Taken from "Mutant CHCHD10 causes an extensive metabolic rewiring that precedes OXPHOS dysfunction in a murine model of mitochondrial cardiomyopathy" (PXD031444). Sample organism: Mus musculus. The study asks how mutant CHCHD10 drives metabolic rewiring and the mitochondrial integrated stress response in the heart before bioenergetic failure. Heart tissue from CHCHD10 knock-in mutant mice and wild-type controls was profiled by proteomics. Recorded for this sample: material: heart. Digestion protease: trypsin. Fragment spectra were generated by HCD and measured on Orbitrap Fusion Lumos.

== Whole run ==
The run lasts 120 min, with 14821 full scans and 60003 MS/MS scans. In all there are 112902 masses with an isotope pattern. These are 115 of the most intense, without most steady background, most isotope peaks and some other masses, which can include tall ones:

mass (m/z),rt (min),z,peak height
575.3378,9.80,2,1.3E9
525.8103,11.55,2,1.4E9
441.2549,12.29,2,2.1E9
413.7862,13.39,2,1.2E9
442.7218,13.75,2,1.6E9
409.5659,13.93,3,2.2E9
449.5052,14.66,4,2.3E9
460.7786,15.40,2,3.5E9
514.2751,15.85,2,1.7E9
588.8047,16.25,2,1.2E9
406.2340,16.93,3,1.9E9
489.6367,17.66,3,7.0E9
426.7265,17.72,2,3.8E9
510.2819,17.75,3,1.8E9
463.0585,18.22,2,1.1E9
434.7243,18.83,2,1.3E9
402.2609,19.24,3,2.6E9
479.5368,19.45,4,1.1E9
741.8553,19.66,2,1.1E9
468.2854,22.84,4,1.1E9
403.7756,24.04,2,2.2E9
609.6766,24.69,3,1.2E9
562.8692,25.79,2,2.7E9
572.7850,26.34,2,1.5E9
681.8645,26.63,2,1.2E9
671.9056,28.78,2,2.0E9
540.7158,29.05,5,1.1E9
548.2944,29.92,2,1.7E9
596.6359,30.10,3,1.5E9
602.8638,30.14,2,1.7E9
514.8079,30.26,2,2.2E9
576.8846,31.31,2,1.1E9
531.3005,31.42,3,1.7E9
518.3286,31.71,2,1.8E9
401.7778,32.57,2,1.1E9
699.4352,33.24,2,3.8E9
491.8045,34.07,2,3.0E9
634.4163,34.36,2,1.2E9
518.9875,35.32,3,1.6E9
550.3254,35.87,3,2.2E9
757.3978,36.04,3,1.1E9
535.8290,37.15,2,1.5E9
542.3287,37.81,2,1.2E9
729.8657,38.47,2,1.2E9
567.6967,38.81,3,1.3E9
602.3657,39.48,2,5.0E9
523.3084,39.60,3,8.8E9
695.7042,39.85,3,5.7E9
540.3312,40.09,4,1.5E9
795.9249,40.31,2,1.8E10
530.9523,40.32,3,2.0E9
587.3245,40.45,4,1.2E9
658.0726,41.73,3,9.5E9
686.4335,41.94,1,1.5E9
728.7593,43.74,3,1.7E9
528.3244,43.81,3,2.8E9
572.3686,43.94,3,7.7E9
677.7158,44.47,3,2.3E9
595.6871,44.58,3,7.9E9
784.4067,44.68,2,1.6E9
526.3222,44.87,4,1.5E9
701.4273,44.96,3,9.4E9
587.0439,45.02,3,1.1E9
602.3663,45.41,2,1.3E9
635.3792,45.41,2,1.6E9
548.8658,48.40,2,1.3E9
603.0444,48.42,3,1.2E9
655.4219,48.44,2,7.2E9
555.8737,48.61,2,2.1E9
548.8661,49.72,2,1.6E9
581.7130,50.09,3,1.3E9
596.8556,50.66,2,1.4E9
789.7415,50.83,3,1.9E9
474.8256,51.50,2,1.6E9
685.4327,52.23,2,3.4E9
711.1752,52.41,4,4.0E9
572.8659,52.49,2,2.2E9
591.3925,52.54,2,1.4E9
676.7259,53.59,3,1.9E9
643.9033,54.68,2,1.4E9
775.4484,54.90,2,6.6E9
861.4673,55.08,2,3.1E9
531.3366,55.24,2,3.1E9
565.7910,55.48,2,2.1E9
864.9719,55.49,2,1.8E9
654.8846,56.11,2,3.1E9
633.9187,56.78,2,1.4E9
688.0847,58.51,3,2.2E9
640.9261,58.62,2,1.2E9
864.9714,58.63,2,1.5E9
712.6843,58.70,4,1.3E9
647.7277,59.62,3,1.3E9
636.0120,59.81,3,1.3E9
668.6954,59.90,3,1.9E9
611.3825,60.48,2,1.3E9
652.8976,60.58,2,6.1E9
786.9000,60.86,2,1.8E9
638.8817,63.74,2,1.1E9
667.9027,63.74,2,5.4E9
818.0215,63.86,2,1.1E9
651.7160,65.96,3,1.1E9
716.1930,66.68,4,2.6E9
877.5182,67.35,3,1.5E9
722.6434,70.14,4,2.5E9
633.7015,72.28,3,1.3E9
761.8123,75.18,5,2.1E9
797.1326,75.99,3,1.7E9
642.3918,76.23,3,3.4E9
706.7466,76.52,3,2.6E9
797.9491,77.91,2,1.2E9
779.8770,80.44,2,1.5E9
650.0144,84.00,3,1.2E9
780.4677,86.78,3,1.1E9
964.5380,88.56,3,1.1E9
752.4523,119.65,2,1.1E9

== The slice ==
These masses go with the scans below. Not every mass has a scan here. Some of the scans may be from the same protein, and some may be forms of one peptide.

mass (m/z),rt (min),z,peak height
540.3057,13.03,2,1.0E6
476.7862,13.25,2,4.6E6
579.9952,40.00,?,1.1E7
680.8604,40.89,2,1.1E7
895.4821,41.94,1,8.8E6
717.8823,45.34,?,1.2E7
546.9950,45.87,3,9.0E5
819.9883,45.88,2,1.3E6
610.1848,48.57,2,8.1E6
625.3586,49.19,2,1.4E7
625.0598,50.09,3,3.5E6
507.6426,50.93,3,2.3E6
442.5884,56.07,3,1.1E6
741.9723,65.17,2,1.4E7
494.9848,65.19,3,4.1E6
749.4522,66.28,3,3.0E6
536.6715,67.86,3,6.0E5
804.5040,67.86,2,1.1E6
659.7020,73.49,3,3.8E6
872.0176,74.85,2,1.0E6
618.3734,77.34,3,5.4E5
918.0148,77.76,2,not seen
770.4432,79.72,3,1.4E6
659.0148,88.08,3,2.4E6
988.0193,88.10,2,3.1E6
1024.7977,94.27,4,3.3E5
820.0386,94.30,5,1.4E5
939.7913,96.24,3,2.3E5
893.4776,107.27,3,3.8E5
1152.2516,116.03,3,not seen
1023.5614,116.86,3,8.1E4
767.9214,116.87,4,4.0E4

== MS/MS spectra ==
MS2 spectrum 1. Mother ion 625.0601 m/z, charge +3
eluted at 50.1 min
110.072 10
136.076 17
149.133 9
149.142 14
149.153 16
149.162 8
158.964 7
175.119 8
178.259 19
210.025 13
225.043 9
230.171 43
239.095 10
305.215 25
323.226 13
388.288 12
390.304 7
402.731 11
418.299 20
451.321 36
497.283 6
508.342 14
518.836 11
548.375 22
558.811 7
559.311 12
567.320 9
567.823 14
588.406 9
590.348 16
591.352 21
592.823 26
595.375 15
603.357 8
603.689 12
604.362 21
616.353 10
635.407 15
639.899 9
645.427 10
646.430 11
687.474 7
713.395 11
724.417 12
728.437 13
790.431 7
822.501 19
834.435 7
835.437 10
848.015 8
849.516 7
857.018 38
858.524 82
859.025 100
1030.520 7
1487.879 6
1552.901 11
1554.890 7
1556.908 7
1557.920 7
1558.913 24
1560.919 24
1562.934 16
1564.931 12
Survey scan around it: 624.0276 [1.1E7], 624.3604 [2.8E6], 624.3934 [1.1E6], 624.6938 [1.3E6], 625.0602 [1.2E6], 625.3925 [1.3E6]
Potential peptides:
1) [+304.2071]-IADK[+304.2071]IESGK[+304.2071] | very high, 99%
Protein: Phosphatidylinositol-3-phosphate phosphatase MTMR1 (Mtmr1, Q9Z2C4)
Explained peaks:
whole tag 305.22
a1 390.30
b1 418.30
y1 451.32
y2 508.34
b4++ 518.84
y3 595.38
b3 604.36
y6++ 635.41
b6++ 639.90
y4 724.42
y8++ 728.44

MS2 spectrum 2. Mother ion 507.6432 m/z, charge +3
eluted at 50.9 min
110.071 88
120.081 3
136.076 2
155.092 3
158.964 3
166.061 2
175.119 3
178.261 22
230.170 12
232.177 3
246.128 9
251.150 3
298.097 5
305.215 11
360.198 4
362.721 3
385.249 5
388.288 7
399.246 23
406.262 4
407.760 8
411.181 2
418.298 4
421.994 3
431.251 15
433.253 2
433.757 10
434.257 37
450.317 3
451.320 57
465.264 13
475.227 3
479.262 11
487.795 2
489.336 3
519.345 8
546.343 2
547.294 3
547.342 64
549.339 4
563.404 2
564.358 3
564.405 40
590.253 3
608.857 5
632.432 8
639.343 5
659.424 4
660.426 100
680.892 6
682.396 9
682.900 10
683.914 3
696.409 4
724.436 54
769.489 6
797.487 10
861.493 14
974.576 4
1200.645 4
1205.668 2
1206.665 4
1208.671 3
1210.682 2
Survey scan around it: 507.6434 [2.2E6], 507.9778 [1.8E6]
Potential peptides:
1) [+304.2071]-EILHC[+57.0215]LK[+304.2071] | very high, 99%
Protein: RNA cytosine C(5)-methyltransferase NSUN2 (Nsun2, Q1HFZ0)
Explained peaks:
imm H 110.07
internal LH 251.15
internal HC[+57.0215] 298.10
whole tag 305.22
y3++ 362.72
b4++ 399.25
a1 406.26
internal LHC[+57.0215] 411.18
y4++ 431.25
b1 434.26
y1 451.32
b5++ 479.26
y5++ 487.80
a2 519.35
b2 547.34
y2 564.41
a3 632.43
b3 660.43
y3 724.44
a4 769.49
b4 797.49
y4 861.49
y5 974.58

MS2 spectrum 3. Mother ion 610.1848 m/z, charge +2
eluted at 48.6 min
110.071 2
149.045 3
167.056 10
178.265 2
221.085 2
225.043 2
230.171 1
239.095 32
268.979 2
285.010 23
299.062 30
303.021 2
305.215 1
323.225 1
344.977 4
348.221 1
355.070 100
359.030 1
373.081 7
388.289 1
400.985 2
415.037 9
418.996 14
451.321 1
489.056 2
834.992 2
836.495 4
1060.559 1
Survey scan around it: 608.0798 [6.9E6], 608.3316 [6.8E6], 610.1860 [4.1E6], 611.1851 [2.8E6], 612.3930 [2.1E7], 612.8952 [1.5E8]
Potential peptides: unidentified

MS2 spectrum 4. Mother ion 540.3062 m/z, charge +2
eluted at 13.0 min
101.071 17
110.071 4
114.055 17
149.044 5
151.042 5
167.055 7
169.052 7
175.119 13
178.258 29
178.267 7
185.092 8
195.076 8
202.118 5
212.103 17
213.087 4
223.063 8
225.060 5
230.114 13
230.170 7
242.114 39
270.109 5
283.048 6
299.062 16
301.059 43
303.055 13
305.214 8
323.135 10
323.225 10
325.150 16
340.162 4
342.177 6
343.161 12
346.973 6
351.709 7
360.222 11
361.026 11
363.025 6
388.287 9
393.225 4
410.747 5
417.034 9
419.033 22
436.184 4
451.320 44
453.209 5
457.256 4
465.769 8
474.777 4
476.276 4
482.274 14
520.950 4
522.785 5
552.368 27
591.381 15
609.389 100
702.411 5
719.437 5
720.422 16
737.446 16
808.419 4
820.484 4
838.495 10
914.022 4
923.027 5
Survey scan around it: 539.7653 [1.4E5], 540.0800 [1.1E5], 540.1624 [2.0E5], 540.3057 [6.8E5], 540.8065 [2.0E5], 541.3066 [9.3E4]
Potential peptides:
1) [+42.0106]-AQTQGTK[+304.2071] | very high, 99%
Protein: Histone deacetylase 1 (Hdac1, O09106)
Explained peaks:
imm Q 101.07
b1 114.06
internal QT-CO 202.12
internal QT-H2O 212.10
internal QT 230.11
b2 242.11
whole tag 305.21
b3-H2O 325.15
b3 343.16
y4-H2O++ 360.22
y5-H2O++ 410.75
y1 451.32
b4-H2O 453.21
y6-H2O++ 474.78
y2 552.37
y3-H2O 591.38
y3 609.39
y4-H2O 719.44
y4-NH3 720.42
y4 737.45
y5-H2O 820.48
y5 838.50

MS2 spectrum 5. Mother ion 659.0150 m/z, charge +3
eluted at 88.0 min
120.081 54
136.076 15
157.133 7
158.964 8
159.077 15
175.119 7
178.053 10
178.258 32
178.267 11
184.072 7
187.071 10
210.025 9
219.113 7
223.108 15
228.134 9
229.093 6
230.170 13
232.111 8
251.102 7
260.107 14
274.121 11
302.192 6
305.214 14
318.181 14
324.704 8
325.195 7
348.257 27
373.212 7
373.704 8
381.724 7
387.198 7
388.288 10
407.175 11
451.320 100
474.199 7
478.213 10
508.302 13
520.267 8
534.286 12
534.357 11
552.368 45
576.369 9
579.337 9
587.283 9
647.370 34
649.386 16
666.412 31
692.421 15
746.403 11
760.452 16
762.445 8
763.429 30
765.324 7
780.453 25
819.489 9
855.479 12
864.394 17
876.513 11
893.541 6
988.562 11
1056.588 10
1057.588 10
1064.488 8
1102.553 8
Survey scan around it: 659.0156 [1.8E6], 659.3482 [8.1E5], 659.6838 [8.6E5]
Potential peptides:
1) TGEGFLC[+57.0215]VFAINNTK[+304.2071] | very high, 99%
Protein: GTPase HRas (Hras, Q61411) (or a close relative)
Explained peaks:
imm F 120.08
b2 159.08
internal GE 187.07
internal FA 219.11
internal IN 228.13
internal NN 229.09
internal C[+57.0215]V-CO 232.11
internal C[+57.0215]V 260.11
internal LC[+57.0215] 274.12
whole tag 305.21
internal GFL 318.18
y3-H2O++ 324.70
y3-NH3++ 325.20
y4-H2O++ 381.72
internal C[+57.0215]VF 407.18
y1 451.32
b5-H2O 474.20
internal GFLC[+57.0215] 478.21
y2-H2O 534.36
y2 552.37
b6-H2O 587.28
y3-NH3 649.39
y3 666.41
y4-H2O 762.45
y4-NH3 763.43
b7 765.32
y4 780.45
b8 864.39
y5-NH3 876.51
y5 893.54
b10-H2O 1064.49

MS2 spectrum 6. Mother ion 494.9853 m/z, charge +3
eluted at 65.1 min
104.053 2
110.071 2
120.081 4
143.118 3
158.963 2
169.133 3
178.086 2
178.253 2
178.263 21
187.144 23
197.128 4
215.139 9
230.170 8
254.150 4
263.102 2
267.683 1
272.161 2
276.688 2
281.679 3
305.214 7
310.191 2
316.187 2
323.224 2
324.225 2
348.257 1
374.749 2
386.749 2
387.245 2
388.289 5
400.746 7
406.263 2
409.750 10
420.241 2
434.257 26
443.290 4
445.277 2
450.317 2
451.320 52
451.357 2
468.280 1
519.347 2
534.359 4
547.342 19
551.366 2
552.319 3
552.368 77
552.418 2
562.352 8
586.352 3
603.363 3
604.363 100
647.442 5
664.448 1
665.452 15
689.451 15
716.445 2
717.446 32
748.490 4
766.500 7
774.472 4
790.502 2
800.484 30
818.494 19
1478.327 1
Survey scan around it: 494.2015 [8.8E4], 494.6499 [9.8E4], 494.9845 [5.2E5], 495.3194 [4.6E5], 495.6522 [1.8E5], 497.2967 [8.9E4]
Potential peptides:
1) [+304.2071]-ELGITLTK[+304.2071] | very high, 99%
Protein: Glycogenin-1 (Gyg1, Q9R062)
Explained peaks:
internal IT-CO 187.14
internal IT-H2O 197.13
internal IT 215.14
internal GIT-H2O 254.15
y2-H2O++ 267.68
internal GIT 272.16
y2++ 276.69
whole tag 305.21
internal TLT 316.19
y3-H2O++ 324.23
y4-H2O++ 374.75
a1 406.26
b1 434.26
y1 451.32
a2 519.35
y2-H2O 534.36
b2 547.34
y2 552.37
b3-H2O 586.35
b3 604.36
y3-H2O 647.44
y3 665.45
a4 689.45
b4 717.45
y4-H2O 748.49
y4 766.50
a5 790.50
b5-H2O 800.48
b5 818.49

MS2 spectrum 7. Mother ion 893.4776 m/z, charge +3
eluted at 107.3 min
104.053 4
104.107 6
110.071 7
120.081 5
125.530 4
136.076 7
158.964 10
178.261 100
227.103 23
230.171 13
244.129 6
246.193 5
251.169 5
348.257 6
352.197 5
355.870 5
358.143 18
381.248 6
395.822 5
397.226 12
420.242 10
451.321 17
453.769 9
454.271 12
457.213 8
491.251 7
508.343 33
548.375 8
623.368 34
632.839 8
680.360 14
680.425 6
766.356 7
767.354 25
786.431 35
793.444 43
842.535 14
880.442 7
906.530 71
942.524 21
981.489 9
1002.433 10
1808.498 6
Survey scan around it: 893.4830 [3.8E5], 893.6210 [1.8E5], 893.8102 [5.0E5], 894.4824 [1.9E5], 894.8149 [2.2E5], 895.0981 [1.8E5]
Potential peptides:
1) [+304.2071]-DM[+15.9949]IILPEMVGSMVGVYN[+0.9840]GK[+304.2071] | very high, 99%
Protein: Small ribosomal subunit protein uS19 (Rps15, P62843)
Explained peaks:
imm M 104.05
imm Y 136.08
internal PE 227.10
internal VGS 244.13
internal PEM 358.14
b1 420.24
y1 451.32
internal PEMV 457.21
y2 508.34
y3 623.37
b3 680.36
y4 786.43
b4 793.44
b5-CH4SO 842.54
b5 906.53
y6 942.52

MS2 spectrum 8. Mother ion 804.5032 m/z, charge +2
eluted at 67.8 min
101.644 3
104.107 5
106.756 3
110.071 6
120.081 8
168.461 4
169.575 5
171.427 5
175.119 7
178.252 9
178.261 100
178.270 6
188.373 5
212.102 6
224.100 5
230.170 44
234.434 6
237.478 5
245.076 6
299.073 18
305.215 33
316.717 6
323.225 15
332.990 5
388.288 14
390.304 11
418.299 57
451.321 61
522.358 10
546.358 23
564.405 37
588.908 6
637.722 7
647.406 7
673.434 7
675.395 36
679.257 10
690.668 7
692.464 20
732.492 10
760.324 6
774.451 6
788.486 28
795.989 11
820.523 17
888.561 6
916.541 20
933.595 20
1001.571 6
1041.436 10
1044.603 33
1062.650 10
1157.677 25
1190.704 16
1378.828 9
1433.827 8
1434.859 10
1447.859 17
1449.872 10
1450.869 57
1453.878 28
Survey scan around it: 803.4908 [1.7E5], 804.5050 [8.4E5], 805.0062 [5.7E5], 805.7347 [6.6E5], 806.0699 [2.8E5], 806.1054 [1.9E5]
Potential peptides:
1) [+304.2071]-LQELQQLK[+304.2071] | very high, 99%
Protein: Interferon-induced 35 kDa protein homolog (Ifi35, Q9D8C4)
Explained peaks:
whole tag 305.22
a1 390.30
b1 418.30
y1 451.32
b2 546.36
y2 564.41
a3 647.41
b3 675.40
y3 692.46
b4 788.49
precursor-NH3++ 795.99
y4 820.52
b5 916.54
b6 1044.60
y6 1062.65
b7 1157.68
y7 1190.70

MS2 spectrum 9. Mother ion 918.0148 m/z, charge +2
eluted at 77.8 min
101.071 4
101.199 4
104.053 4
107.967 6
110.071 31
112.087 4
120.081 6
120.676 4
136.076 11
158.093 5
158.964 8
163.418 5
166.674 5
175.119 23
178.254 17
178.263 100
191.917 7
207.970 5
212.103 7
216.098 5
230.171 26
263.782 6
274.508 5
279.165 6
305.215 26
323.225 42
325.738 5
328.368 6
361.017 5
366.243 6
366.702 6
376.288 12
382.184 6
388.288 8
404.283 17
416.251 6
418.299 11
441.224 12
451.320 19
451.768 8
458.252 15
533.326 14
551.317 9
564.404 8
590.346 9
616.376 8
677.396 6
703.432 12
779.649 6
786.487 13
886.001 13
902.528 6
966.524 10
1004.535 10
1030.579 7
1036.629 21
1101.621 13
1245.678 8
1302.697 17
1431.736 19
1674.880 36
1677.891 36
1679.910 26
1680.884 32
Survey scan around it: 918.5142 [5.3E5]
Potential peptides:
1) [+304.2071]-VEGLQAQALYPWR | very high, 99%
Protein: Intersectin-1 (Itsn1, Q9Z0R4)
Explained peaks:
imm Q 101.07
imm R-NH3 112.09
imm Y 136.08
y1-NH3 158.09
y1 175.12
whole tag 305.22
a1 376.29
b1 404.28
y3-NH3 441.22
y3 458.25
b2 533.33
b3 590.35
b4 703.43
b6 902.53
y8 1004.54
b7 1030.58
b8 1101.62
y10 1245.68
y11 1302.70
y12 1431.74

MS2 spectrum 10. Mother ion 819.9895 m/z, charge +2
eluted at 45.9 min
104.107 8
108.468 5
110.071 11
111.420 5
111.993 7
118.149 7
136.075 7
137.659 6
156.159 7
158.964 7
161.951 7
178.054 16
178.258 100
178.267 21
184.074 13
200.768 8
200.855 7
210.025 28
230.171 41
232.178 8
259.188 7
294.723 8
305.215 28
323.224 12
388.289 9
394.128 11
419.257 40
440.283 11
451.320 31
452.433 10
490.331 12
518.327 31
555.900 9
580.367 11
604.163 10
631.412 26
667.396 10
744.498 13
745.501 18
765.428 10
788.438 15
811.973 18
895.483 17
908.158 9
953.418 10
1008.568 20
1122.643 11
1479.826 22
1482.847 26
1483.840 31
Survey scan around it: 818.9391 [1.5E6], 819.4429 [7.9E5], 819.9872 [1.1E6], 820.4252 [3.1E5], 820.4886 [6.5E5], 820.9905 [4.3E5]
Potential peptides:
1) [+304.2071]-NVLLNNSEK[+304.2071] | very high, 99%
Protein: RNA cytosine C(5)-methyltransferase NSUN2 (Nsun2, Q1HFZ0)
Explained peaks:
whole tag 305.22
b1 419.26
y1 451.32
a2 490.33
b2 518.33
y2 580.37
b3 631.41
y3 667.40
b4 744.50
y5 895.48
y6 1008.57

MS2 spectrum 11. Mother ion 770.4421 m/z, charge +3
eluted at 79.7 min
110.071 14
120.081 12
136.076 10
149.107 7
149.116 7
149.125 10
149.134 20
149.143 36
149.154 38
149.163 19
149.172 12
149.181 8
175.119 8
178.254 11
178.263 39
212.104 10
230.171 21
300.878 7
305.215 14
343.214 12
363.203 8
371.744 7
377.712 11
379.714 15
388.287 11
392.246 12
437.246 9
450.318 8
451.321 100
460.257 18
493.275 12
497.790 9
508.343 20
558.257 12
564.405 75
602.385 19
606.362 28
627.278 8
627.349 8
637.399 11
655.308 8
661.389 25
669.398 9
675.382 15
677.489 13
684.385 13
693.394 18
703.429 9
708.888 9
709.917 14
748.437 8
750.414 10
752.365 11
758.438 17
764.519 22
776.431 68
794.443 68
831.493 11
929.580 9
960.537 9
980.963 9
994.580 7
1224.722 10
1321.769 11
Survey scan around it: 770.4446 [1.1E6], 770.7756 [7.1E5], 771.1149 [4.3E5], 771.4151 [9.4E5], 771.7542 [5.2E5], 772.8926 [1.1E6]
Potential peptides:
1) [+304.2071]-MGLSTPPPPAYESIIK[+304.2071] | very high, 99%
Protein: Myc target protein 1 (Myct1, Q8R411)
Explained peaks:
imm Y 136.08
whole tag 305.22
internal PPPA 363.20
y1 451.32
internal PPPPA 460.26
b2 493.28
internal PPAYE 558.26
y2 564.41
b3 606.36
internal PPPAYE 655.31
y9++ 661.39
b4-H2O 675.38
y3 677.49
b4 693.39
y10++ 709.92
y11++ 758.44
y4 764.52
b5-H2O 776.43
b5 794.44
y8 1224.72
y9 1321.77

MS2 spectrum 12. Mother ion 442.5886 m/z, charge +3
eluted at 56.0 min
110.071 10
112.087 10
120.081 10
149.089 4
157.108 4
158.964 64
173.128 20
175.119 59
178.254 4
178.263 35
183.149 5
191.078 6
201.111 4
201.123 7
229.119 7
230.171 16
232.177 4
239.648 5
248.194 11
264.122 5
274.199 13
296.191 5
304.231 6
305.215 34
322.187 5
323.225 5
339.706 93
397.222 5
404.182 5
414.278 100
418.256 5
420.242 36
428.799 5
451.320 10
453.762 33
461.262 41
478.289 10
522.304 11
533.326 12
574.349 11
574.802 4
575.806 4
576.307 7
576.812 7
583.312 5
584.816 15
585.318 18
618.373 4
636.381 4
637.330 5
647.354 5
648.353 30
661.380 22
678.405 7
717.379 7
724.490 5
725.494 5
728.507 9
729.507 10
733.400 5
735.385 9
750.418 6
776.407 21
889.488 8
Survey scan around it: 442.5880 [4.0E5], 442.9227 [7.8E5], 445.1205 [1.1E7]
Potential peptides:
1) [+304.2071]-DLDSIFRR | very high, 99%
Protein: KxDL motif-containing protein 1 (Kxd1, E9Q4P0)
Explained peaks:
imm R-NH3 112.09
imm F 120.08
y1-H2O 157.11
internal SI-CO 173.13
y1 175.12
internal SI 201.12
internal LD 229.12
y3++ 239.65
y4++ 296.19
whole tag 305.22
y5++ 339.71
y6++ 397.22
b1 420.24
y7++ 453.76
y3-NH3 461.26
y3 478.29
b2 533.33
y4-NH3 574.35
b3 648.35
y5-NH3 661.38
y5 678.41
b4-H2O 717.38
b4 735.39
y6-NH3 776.41
y7-NH3 889.49

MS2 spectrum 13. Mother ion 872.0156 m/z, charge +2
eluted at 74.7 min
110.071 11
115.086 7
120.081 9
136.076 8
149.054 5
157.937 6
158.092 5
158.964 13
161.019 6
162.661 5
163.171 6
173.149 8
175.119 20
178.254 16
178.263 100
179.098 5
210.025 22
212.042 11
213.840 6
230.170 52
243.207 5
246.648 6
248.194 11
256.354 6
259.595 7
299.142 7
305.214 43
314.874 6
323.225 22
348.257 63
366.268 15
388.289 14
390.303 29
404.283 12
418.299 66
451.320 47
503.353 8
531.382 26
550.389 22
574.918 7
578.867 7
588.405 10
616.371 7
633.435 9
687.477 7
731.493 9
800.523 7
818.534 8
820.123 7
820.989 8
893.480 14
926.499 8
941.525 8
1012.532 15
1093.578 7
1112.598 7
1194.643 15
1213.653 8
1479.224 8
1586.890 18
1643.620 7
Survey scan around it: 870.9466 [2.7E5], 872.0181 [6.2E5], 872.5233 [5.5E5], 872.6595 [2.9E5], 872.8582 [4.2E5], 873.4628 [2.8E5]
Potential peptides:
1) [+304.2071]-IITVSMEDVK[+304.2071] | high, 85%
Protein: RNA cytosine C(5)-methyltransferase NSUN2 (Nsun2, Q1HFZ0)
Explained peaks:
whole tag 305.21
a1 390.30
b1 418.30
y1 451.32
b2 531.38
y2 550.39
b4 731.49
b5-H2O 800.52
b5 818.53
y6 1012.53
y7-H2O 1093.58
y8-H2O 1194.64

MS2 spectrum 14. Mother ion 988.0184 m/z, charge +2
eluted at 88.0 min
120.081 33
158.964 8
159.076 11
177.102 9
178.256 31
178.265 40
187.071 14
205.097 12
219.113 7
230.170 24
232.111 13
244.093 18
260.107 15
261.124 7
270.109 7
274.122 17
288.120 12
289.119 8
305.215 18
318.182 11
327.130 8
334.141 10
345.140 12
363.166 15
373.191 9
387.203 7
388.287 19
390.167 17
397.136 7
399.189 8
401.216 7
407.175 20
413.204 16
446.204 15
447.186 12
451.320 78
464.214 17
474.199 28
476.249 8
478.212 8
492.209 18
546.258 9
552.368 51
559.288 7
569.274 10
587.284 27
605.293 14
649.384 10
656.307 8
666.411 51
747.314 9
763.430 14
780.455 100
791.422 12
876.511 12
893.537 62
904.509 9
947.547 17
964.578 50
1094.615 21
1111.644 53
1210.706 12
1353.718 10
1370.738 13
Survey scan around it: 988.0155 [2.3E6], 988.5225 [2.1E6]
The same neutral mass as scan 5, in a different charge state and at about the same time. Recurring here: scan 5's b2, y1, y2, y3, y4 and y5.
Potential peptides:
1) TGEGFLC[+57.0215]VFAINNTK[+304.2071] | very high, 99%
Protein: GTPase HRas (Hras, Q61411) (or a close relative)
Explained peaks:
imm F 120.08
b2 159.08
internal GF-CO 177.10
internal GE 187.07
internal GF 205.10
internal FA 219.11
internal C[+57.0215]V-CO 232.11
internal GEG 244.09
internal C[+57.0215]V 260.11
b3-H2O 270.11
internal LC[+57.0215] 274.12
b3 288.12
whole tag 305.22
internal GFL 318.18
b4-H2O 327.13
internal EGF 334.14
b4 345.14
internal LC[+57.0215]V 373.19
internal C[+57.0215]VF 407.18
y1 451.32
a5 464.21
b5-H2O 474.20
internal GFLC[+57.0215] 478.21
b5 492.21
y2 552.37
b6-H2O 587.28
b6 605.29
y3-NH3 649.38
y3 666.41
b7-H2O 747.31
y4-NH3 763.43
y4 780.46
y5-NH3 876.51
y5 893.54
y6-NH3 947.55
y6 964.58
y7-NH3 1094.62
y7 1111.64
y8 1210.71
y9-NH3 1353.72
y9 1370.74

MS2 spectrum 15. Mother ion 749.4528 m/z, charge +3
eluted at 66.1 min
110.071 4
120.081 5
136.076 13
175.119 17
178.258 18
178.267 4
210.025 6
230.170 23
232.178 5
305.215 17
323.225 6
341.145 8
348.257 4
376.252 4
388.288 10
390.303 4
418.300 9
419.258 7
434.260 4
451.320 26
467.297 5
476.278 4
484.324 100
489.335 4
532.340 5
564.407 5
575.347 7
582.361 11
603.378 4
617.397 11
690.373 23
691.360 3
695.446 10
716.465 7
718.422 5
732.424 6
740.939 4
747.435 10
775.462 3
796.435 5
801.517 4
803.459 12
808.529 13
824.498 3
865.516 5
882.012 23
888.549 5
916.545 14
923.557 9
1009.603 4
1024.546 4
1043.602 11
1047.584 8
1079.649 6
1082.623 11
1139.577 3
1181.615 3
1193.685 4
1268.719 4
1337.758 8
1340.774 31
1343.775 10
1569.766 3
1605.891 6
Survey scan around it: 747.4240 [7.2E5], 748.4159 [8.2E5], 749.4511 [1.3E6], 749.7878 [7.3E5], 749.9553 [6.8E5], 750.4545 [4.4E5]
Potential peptides:
1) [+304.2071]-LNAEK[+304.2071]PSSIVDPLVR | very high, 99%
Protein: 1-phosphatidylinositol 4,5-bisphosphate phosphodiesterase delta-3 (Plcd3, Q8K2J0)
Explained peaks:
y1 175.12
whole tag 305.22
a1 390.30
b1 418.30
y4-NH3 467.30
y4 484.32
b2 532.34
b3 603.38
internal K[+304.2071]PS 617.40
b8++ 718.42
b4 732.42
internal NAEK[+304.2071] 747.44
b10++ 824.50
b11++ 882.01
y10 1082.62

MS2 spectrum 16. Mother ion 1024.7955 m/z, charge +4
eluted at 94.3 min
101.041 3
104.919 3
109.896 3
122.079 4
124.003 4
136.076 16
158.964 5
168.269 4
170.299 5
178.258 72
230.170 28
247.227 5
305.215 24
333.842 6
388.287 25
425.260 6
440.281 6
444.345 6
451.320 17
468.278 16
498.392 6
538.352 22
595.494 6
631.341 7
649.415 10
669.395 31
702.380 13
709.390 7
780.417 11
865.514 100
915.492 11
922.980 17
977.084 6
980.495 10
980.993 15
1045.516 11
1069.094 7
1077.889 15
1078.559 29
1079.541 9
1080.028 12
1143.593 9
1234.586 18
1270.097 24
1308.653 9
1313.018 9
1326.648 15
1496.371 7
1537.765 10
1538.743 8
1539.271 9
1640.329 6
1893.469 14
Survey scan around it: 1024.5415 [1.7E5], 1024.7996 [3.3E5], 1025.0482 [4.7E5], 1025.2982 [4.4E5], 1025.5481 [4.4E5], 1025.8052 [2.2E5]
Potential peptides:
1) [+304.2071]-YYAVNYPLRDGIDDESYEAIFK[+304.2071]PVMSK[+304.2071] | very high, 99%
Protein: Histone deacetylase 1 (Hdac1, O09106)
Explained peaks:
imm Y 136.08
whole tag 305.22
a1 440.28
y1 451.32
b1 468.28
y2 538.35
b2 631.34
y6++ 649.42
y3 669.40
b3 702.38
b10++ 780.42
y5 865.51
b5 915.49
b13++ 922.98
b14++ 980.50
b14++ isotope 980.99
y13++ 1069.09
b22+++ 1077.89
b6 1078.56
b16-NH3++ 1080.03
b18++ 1234.59
b19++ 1270.10
b20++ 1326.65

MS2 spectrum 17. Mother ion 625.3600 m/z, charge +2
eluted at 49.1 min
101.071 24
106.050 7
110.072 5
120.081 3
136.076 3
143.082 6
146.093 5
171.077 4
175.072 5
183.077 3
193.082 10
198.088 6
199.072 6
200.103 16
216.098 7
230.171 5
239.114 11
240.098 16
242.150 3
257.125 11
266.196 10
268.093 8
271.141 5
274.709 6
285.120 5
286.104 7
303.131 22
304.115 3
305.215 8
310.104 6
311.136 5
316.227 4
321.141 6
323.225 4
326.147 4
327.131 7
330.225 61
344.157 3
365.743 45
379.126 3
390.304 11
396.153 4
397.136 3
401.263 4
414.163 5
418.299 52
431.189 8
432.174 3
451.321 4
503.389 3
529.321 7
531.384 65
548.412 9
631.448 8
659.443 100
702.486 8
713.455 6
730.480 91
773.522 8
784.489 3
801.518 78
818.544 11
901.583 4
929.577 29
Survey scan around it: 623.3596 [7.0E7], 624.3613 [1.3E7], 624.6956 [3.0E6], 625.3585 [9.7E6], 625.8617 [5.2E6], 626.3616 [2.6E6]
Potential peptides:
1) [+304.2071]-LLQAAQQSS | very high, 99%
Protein: Protein PET100 homolog, mitochondrial (Pet100, P0DJE0)
Explained peaks:
imm Q 101.07
y1 106.05
internal AA 143.08
y2-H2O 175.07
y2 193.08
internal QS-H2O 198.09
internal QA 200.10
internal QS 216.10
internal LQ 242.15
internal QQ 257.13
internal QAA 271.14
y3-H2O 303.13
y3-NH3 304.12
whole tag 305.22
y3 321.14
internal QQS-H2O 326.15
internal QQS 344.16
a1 390.30
b1 418.30
y4-H2O 431.19
y4-NH3 432.17
a2 503.39
b2 531.38
a3 631.45
b3 659.44
a4 702.49
b4-NH3 713.46
b4 730.48
a5 773.52
b5-NH3 784.49
b5 801.52
a6 901.58
b6 929.58

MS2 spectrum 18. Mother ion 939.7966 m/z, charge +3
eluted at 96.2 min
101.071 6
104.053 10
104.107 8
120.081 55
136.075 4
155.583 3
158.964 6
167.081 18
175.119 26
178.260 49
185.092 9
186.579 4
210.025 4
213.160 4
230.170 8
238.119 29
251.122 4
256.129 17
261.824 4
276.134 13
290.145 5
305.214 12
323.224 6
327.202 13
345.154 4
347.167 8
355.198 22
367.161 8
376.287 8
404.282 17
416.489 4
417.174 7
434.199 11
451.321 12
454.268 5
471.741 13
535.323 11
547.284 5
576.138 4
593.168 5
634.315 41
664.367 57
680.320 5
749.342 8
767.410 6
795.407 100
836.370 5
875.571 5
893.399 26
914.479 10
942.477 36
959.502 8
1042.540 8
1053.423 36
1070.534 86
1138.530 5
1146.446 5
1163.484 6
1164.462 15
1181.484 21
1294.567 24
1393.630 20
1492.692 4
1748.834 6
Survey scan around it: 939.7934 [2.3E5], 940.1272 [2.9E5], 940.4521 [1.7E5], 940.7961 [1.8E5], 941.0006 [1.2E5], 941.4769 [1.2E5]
Potential peptides:
1) [+304.2071]-VMEMFQPSAVVLQC[+57.0215]GSDSLSGDR | high, 90%
Protein: Histone deacetylase 1 (Hdac1, O09106)
Explained peaks:
imm Q 101.07
imm M 104.05
imm F 120.08
internal PS-H2O 167.08
y1 175.12
internal PS 185.09
internal VL 213.16
internal PSA-H2O 238.12
internal PSA 256.13
internal FQ 276.13
y2 290.15
whole tag 305.21
y3 347.17
internal PSAV 355.20
a1 376.29
b1 404.28
y4-NH3 417.17
y4 434.20
internal PSAVV 454.27
b2 535.32
y5 547.28
y6 634.32
b3 664.37
y7 749.34
a4 767.41
b4 795.41
y8 836.37
y9 893.40
a5 914.48
b5 942.48
a6 1042.54
y10 1053.42
b6 1070.53
y11-H2O 1163.48
y11-NH3 1164.46
y11 1181.48
y12 1294.57
y13 1393.63
y14 1492.69

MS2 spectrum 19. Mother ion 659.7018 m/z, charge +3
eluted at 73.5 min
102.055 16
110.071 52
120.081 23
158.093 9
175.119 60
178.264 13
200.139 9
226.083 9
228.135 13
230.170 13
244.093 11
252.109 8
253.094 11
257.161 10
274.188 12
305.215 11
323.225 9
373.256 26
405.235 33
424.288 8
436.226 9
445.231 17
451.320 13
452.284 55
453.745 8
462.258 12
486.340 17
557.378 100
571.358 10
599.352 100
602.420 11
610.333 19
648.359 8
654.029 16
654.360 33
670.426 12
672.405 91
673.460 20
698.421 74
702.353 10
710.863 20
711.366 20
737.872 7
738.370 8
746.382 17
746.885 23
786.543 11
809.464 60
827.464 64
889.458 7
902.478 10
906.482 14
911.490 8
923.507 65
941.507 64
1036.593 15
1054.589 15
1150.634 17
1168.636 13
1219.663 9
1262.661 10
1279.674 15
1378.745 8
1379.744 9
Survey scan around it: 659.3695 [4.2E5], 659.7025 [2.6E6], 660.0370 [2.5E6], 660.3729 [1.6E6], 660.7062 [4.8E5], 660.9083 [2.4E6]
Potential peptides:
1) [+304.2071]-FFVENLNHDAIVVR | very high, 99%
Protein: Proteasome activator complex subunit 4 (Psme4, Q5SSW2)
Explained peaks:
imm E 102.06
imm H 110.07
imm F 120.08
y1-NH3 158.09
y1 175.12
internal NL-CO 200.14
internal EN-H2O 226.08
internal NL 228.14
internal EN 244.09
internal NH 252.11
internal HD 253.09
y2-NH3 257.16
y2 274.19
whole tag 305.22
y3 373.26
y7++ 405.24
a1 424.29
b1 452.28
y8-NH3++ 453.75
y8++ 462.26
y4 486.34
y5 557.38
a2 571.36
b2 599.35
precursor-NH3+++ 654.03
precursor-NH3+++ isotope 654.36
a3 670.43
y6 672.41
b3 698.42
b9-NH3++ 702.35
b9++ 710.86
b9++ isotope 711.37
b10-NH3++ 737.87
b10-NH3++ isotope 738.37
b10++ 746.38
b10++ isotope 746.89
y7 809.46
b4 827.46
y8-NH3 906.48
y8 923.51
b5 941.51
y9 1036.59
b6 1054.59
y10 1150.63
b7 1168.64
y11-NH3 1262.66
y11 1279.67
y12 1378.75
y12 isotope 1379.74

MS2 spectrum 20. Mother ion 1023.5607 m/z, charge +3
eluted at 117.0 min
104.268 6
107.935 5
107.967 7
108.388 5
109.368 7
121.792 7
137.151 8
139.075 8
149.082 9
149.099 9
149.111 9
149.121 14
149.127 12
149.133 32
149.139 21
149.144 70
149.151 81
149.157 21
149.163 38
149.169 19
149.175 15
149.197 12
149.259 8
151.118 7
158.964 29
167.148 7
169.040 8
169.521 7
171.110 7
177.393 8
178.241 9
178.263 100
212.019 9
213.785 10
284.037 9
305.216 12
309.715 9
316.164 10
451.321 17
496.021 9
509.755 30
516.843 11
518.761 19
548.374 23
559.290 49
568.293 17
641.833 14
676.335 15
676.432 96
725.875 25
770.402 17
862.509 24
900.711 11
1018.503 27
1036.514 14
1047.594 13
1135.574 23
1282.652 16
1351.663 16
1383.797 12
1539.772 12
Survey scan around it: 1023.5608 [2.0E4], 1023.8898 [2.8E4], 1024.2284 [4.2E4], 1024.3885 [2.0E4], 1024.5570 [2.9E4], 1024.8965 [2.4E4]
Potential peptides:
1) [+304.2071]-GEVTDETVFSVALAQAVGQWPGAK[+304.2071] | high, 90%
Protein: GH3 domain-containing protein (Ghdc, Q99J23)
Explained peaks:
whole tag 305.22
y1 451.32
y4 676.43
y5 862.51
b7-H2O 1018.50
b7 1036.51
y7 1047.59
b8 1135.57
b9 1282.65
b10-H2O 1351.66
b12 1539.77

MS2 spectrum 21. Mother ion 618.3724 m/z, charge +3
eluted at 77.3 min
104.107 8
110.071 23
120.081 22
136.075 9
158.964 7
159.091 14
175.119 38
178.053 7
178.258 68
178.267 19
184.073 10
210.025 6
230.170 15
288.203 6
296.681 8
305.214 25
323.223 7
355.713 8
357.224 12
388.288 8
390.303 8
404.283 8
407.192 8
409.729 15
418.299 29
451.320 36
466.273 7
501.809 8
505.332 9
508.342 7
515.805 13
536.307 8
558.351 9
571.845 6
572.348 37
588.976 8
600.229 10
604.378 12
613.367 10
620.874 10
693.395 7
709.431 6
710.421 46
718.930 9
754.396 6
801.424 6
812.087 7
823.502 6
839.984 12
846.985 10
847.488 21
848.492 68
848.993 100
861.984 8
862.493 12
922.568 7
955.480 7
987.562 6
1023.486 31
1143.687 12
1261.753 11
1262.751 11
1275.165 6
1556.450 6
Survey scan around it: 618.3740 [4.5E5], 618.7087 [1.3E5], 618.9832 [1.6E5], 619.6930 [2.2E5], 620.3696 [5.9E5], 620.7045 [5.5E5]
Potential peptides:
1) [+304.2071]-MRPELVIPPVLER | very high, 99%
Protein: Proteasome activator complex subunit 4 (Psme4, Q5SSW2)
Explained peaks:
y1 175.12
b2++ 296.68
whole tag 305.21
y6++ 355.71
b4++ 409.73
b5++ 466.27
b6++ 515.81
internal PPVLE 536.31
b7++ 572.35
y5 613.37
b8++ 620.87
y6-NH3 693.40
y12++ 709.43
y6 710.42
b10++ 718.93
b4-NH3 801.42
y7 823.50
y8 922.57
b7 1143.69
y11 1261.75
y11 isotope 1262.75

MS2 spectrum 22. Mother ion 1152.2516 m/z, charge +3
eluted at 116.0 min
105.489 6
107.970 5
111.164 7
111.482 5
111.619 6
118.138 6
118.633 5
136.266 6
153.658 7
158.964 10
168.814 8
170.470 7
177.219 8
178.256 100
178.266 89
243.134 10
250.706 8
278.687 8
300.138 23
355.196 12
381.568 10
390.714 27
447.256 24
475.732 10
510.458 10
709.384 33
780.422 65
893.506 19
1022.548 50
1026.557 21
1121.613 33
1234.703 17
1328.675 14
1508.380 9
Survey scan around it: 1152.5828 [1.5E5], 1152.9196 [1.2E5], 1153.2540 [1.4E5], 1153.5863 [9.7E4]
Potential peptides:
1) [+304.2071]-FQEAELLVDSSLEYYSFYDDRQK[+304.2071] picked at isotope +1 | low, 45%
2) [+304.2071]-EAFLGAEVLPFIC[+57.0215]SAEQSASEPERQQTR | very low, 15%
3) [+304.2071]-FQEALELVDSSLEYYSFYDDRQK[+304.2071] picked at isotope +1 | very low, 10%
Protein: General transcription factor IIIC, polypeptide 3 (Gtf3c3, Q3TMP1), if the peptide is right
Explained peaks (top candidate):
b3 709.38
b4 780.42
b6 1022.55
b8 1234.70
y19-H2O++ 1328.68

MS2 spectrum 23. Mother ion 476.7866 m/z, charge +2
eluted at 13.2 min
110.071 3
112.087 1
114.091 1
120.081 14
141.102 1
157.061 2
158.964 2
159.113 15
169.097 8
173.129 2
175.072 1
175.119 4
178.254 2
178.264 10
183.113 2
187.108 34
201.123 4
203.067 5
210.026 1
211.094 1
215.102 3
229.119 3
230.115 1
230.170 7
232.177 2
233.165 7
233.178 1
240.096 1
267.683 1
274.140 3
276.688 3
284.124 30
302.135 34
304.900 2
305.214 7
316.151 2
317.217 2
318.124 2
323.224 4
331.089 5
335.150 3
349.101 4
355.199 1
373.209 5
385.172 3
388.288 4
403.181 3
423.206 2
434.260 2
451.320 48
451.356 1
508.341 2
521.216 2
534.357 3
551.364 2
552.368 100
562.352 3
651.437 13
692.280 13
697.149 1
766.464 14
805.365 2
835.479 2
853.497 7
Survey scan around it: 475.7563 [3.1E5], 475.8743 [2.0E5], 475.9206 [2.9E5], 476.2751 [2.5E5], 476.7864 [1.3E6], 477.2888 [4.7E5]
Potential peptides: no confident match

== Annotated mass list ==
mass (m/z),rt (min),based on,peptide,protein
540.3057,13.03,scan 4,[+42.0106]-AQTQGTK[+304.2071],Hdac1
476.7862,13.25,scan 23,unknown,-
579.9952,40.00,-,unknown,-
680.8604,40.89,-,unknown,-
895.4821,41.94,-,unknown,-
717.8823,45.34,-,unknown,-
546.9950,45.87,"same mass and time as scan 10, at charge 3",[+304.2071]-NVLLNNSEK[+304.2071],Nsun2
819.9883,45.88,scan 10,[+304.2071]-NVLLNNSEK[+304.2071],Nsun2
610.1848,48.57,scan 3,unknown,-
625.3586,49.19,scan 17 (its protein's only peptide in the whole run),[+304.2071]-LLQAAQQSS,Pet100 (rests on one peptide)
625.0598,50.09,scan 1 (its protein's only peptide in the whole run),[+304.2071]-IADK[+304.2071]IESGK[+304.2071],Mtmr1 (rests on one peptide)
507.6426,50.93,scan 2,[+304.2071]-EILHC[+57.0215]LK[+304.2071],Nsun2
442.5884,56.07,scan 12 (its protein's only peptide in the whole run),[+304.2071]-DLDSIFRR,Kxd1 (rests on one peptide)
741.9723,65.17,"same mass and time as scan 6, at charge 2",[+304.2071]-ELGITLTK[+304.2071],Gyg1
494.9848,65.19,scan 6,[+304.2071]-ELGITLTK[+304.2071],Gyg1
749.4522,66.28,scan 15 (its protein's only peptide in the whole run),[+304.2071]-LNAEK[+304.2071]PSSIVDPLVR,Plcd3 (rests on one peptide)
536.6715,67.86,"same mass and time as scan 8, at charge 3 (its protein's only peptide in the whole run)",[+304.2071]-LQELQQLK[+304.2071],Ifi35 (rests on one peptide)
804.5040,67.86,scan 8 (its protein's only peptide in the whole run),[+304.2071]-LQELQQLK[+304.2071],Ifi35 (rests on one peptide)
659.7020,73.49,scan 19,[+304.2071]-FFVENLNHDAIVVR,Psme4
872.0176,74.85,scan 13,[+304.2071]-IITVSMEDVK[+304.2071],Nsun2
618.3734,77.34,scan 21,[+304.2071]-MRPELVIPPVLER,Psme4
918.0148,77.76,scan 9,[+304.2071]-VEGLQAQALYPWR,Itsn1
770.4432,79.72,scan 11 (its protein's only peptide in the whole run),[+304.2071]-MGLSTPPPPAYESIIK[+304.2071],Myct1 (rests on one peptide)
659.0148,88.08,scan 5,TGEGFLC[+57.0215]VFAINNTK[+304.2071],Hras (or a close relative)
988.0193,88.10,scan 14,TGEGFLC[+57.0215]VFAINNTK[+304.2071],Hras (or a close relative)
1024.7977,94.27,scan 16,[+304.2071]-YYAVNYPLRDGIDDESYEAIFK[+304.2071]PVMSK[+304.2071],Hdac1
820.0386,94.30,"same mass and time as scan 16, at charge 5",[+304.2071]-YYAVNYPLRDGIDDESYEAIFK[+304.2071]PVMSK[+304.2071],Hdac1
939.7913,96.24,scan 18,[+304.2071]-VMEMFQPSAVVLQC[+57.0215]GSDSLSGDR,Hdac1
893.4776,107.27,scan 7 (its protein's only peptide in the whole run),[+304.2071]-DM[+15.9949]IILPEMVGSMVGVYN[+0.9840]GK[+304.2071],Rps15 (rests on one peptide)
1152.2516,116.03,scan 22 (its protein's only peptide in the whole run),[+304.2071]-FQEAELLVDSSLEYYSFYDDRQK[+304.2071] picked at isotope +1 (only a guess),"Gtf3c3, if the peptide is right (rests on one peptide)"
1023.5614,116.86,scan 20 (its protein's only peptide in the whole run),[+304.2071]-GEVTDETVFSVALAQAVGQWPGAK[+304.2071],Ghdc (rests on one peptide)
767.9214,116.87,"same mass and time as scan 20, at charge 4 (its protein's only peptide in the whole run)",[+304.2071]-GEVTDETVFSVALAQAVGQWPGAK[+304.2071],Ghdc (rests on one peptide)

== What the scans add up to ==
- Scans 2, 10 and 13: 3 peptides of RNA cytosine C(5)-methyltransferase NSUN2 (Nsun2, Q1HFZ0). These scans cover residues 89-95, 568-576 and 618-627 of its 757 residues.
- Scans 4, 16 and 18: 3 peptides of Histone deacetylase 1 (Hdac1, O09106). These scans cover residues 2-8 and 221-270 of its 482 residues.
- Scans 19 and 21: 2 peptides of Proteasome activator complex subunit 4 (Psme4, Q5SSW2). These scans cover residues 427-439 and 1188-1201 of its 1843 residues.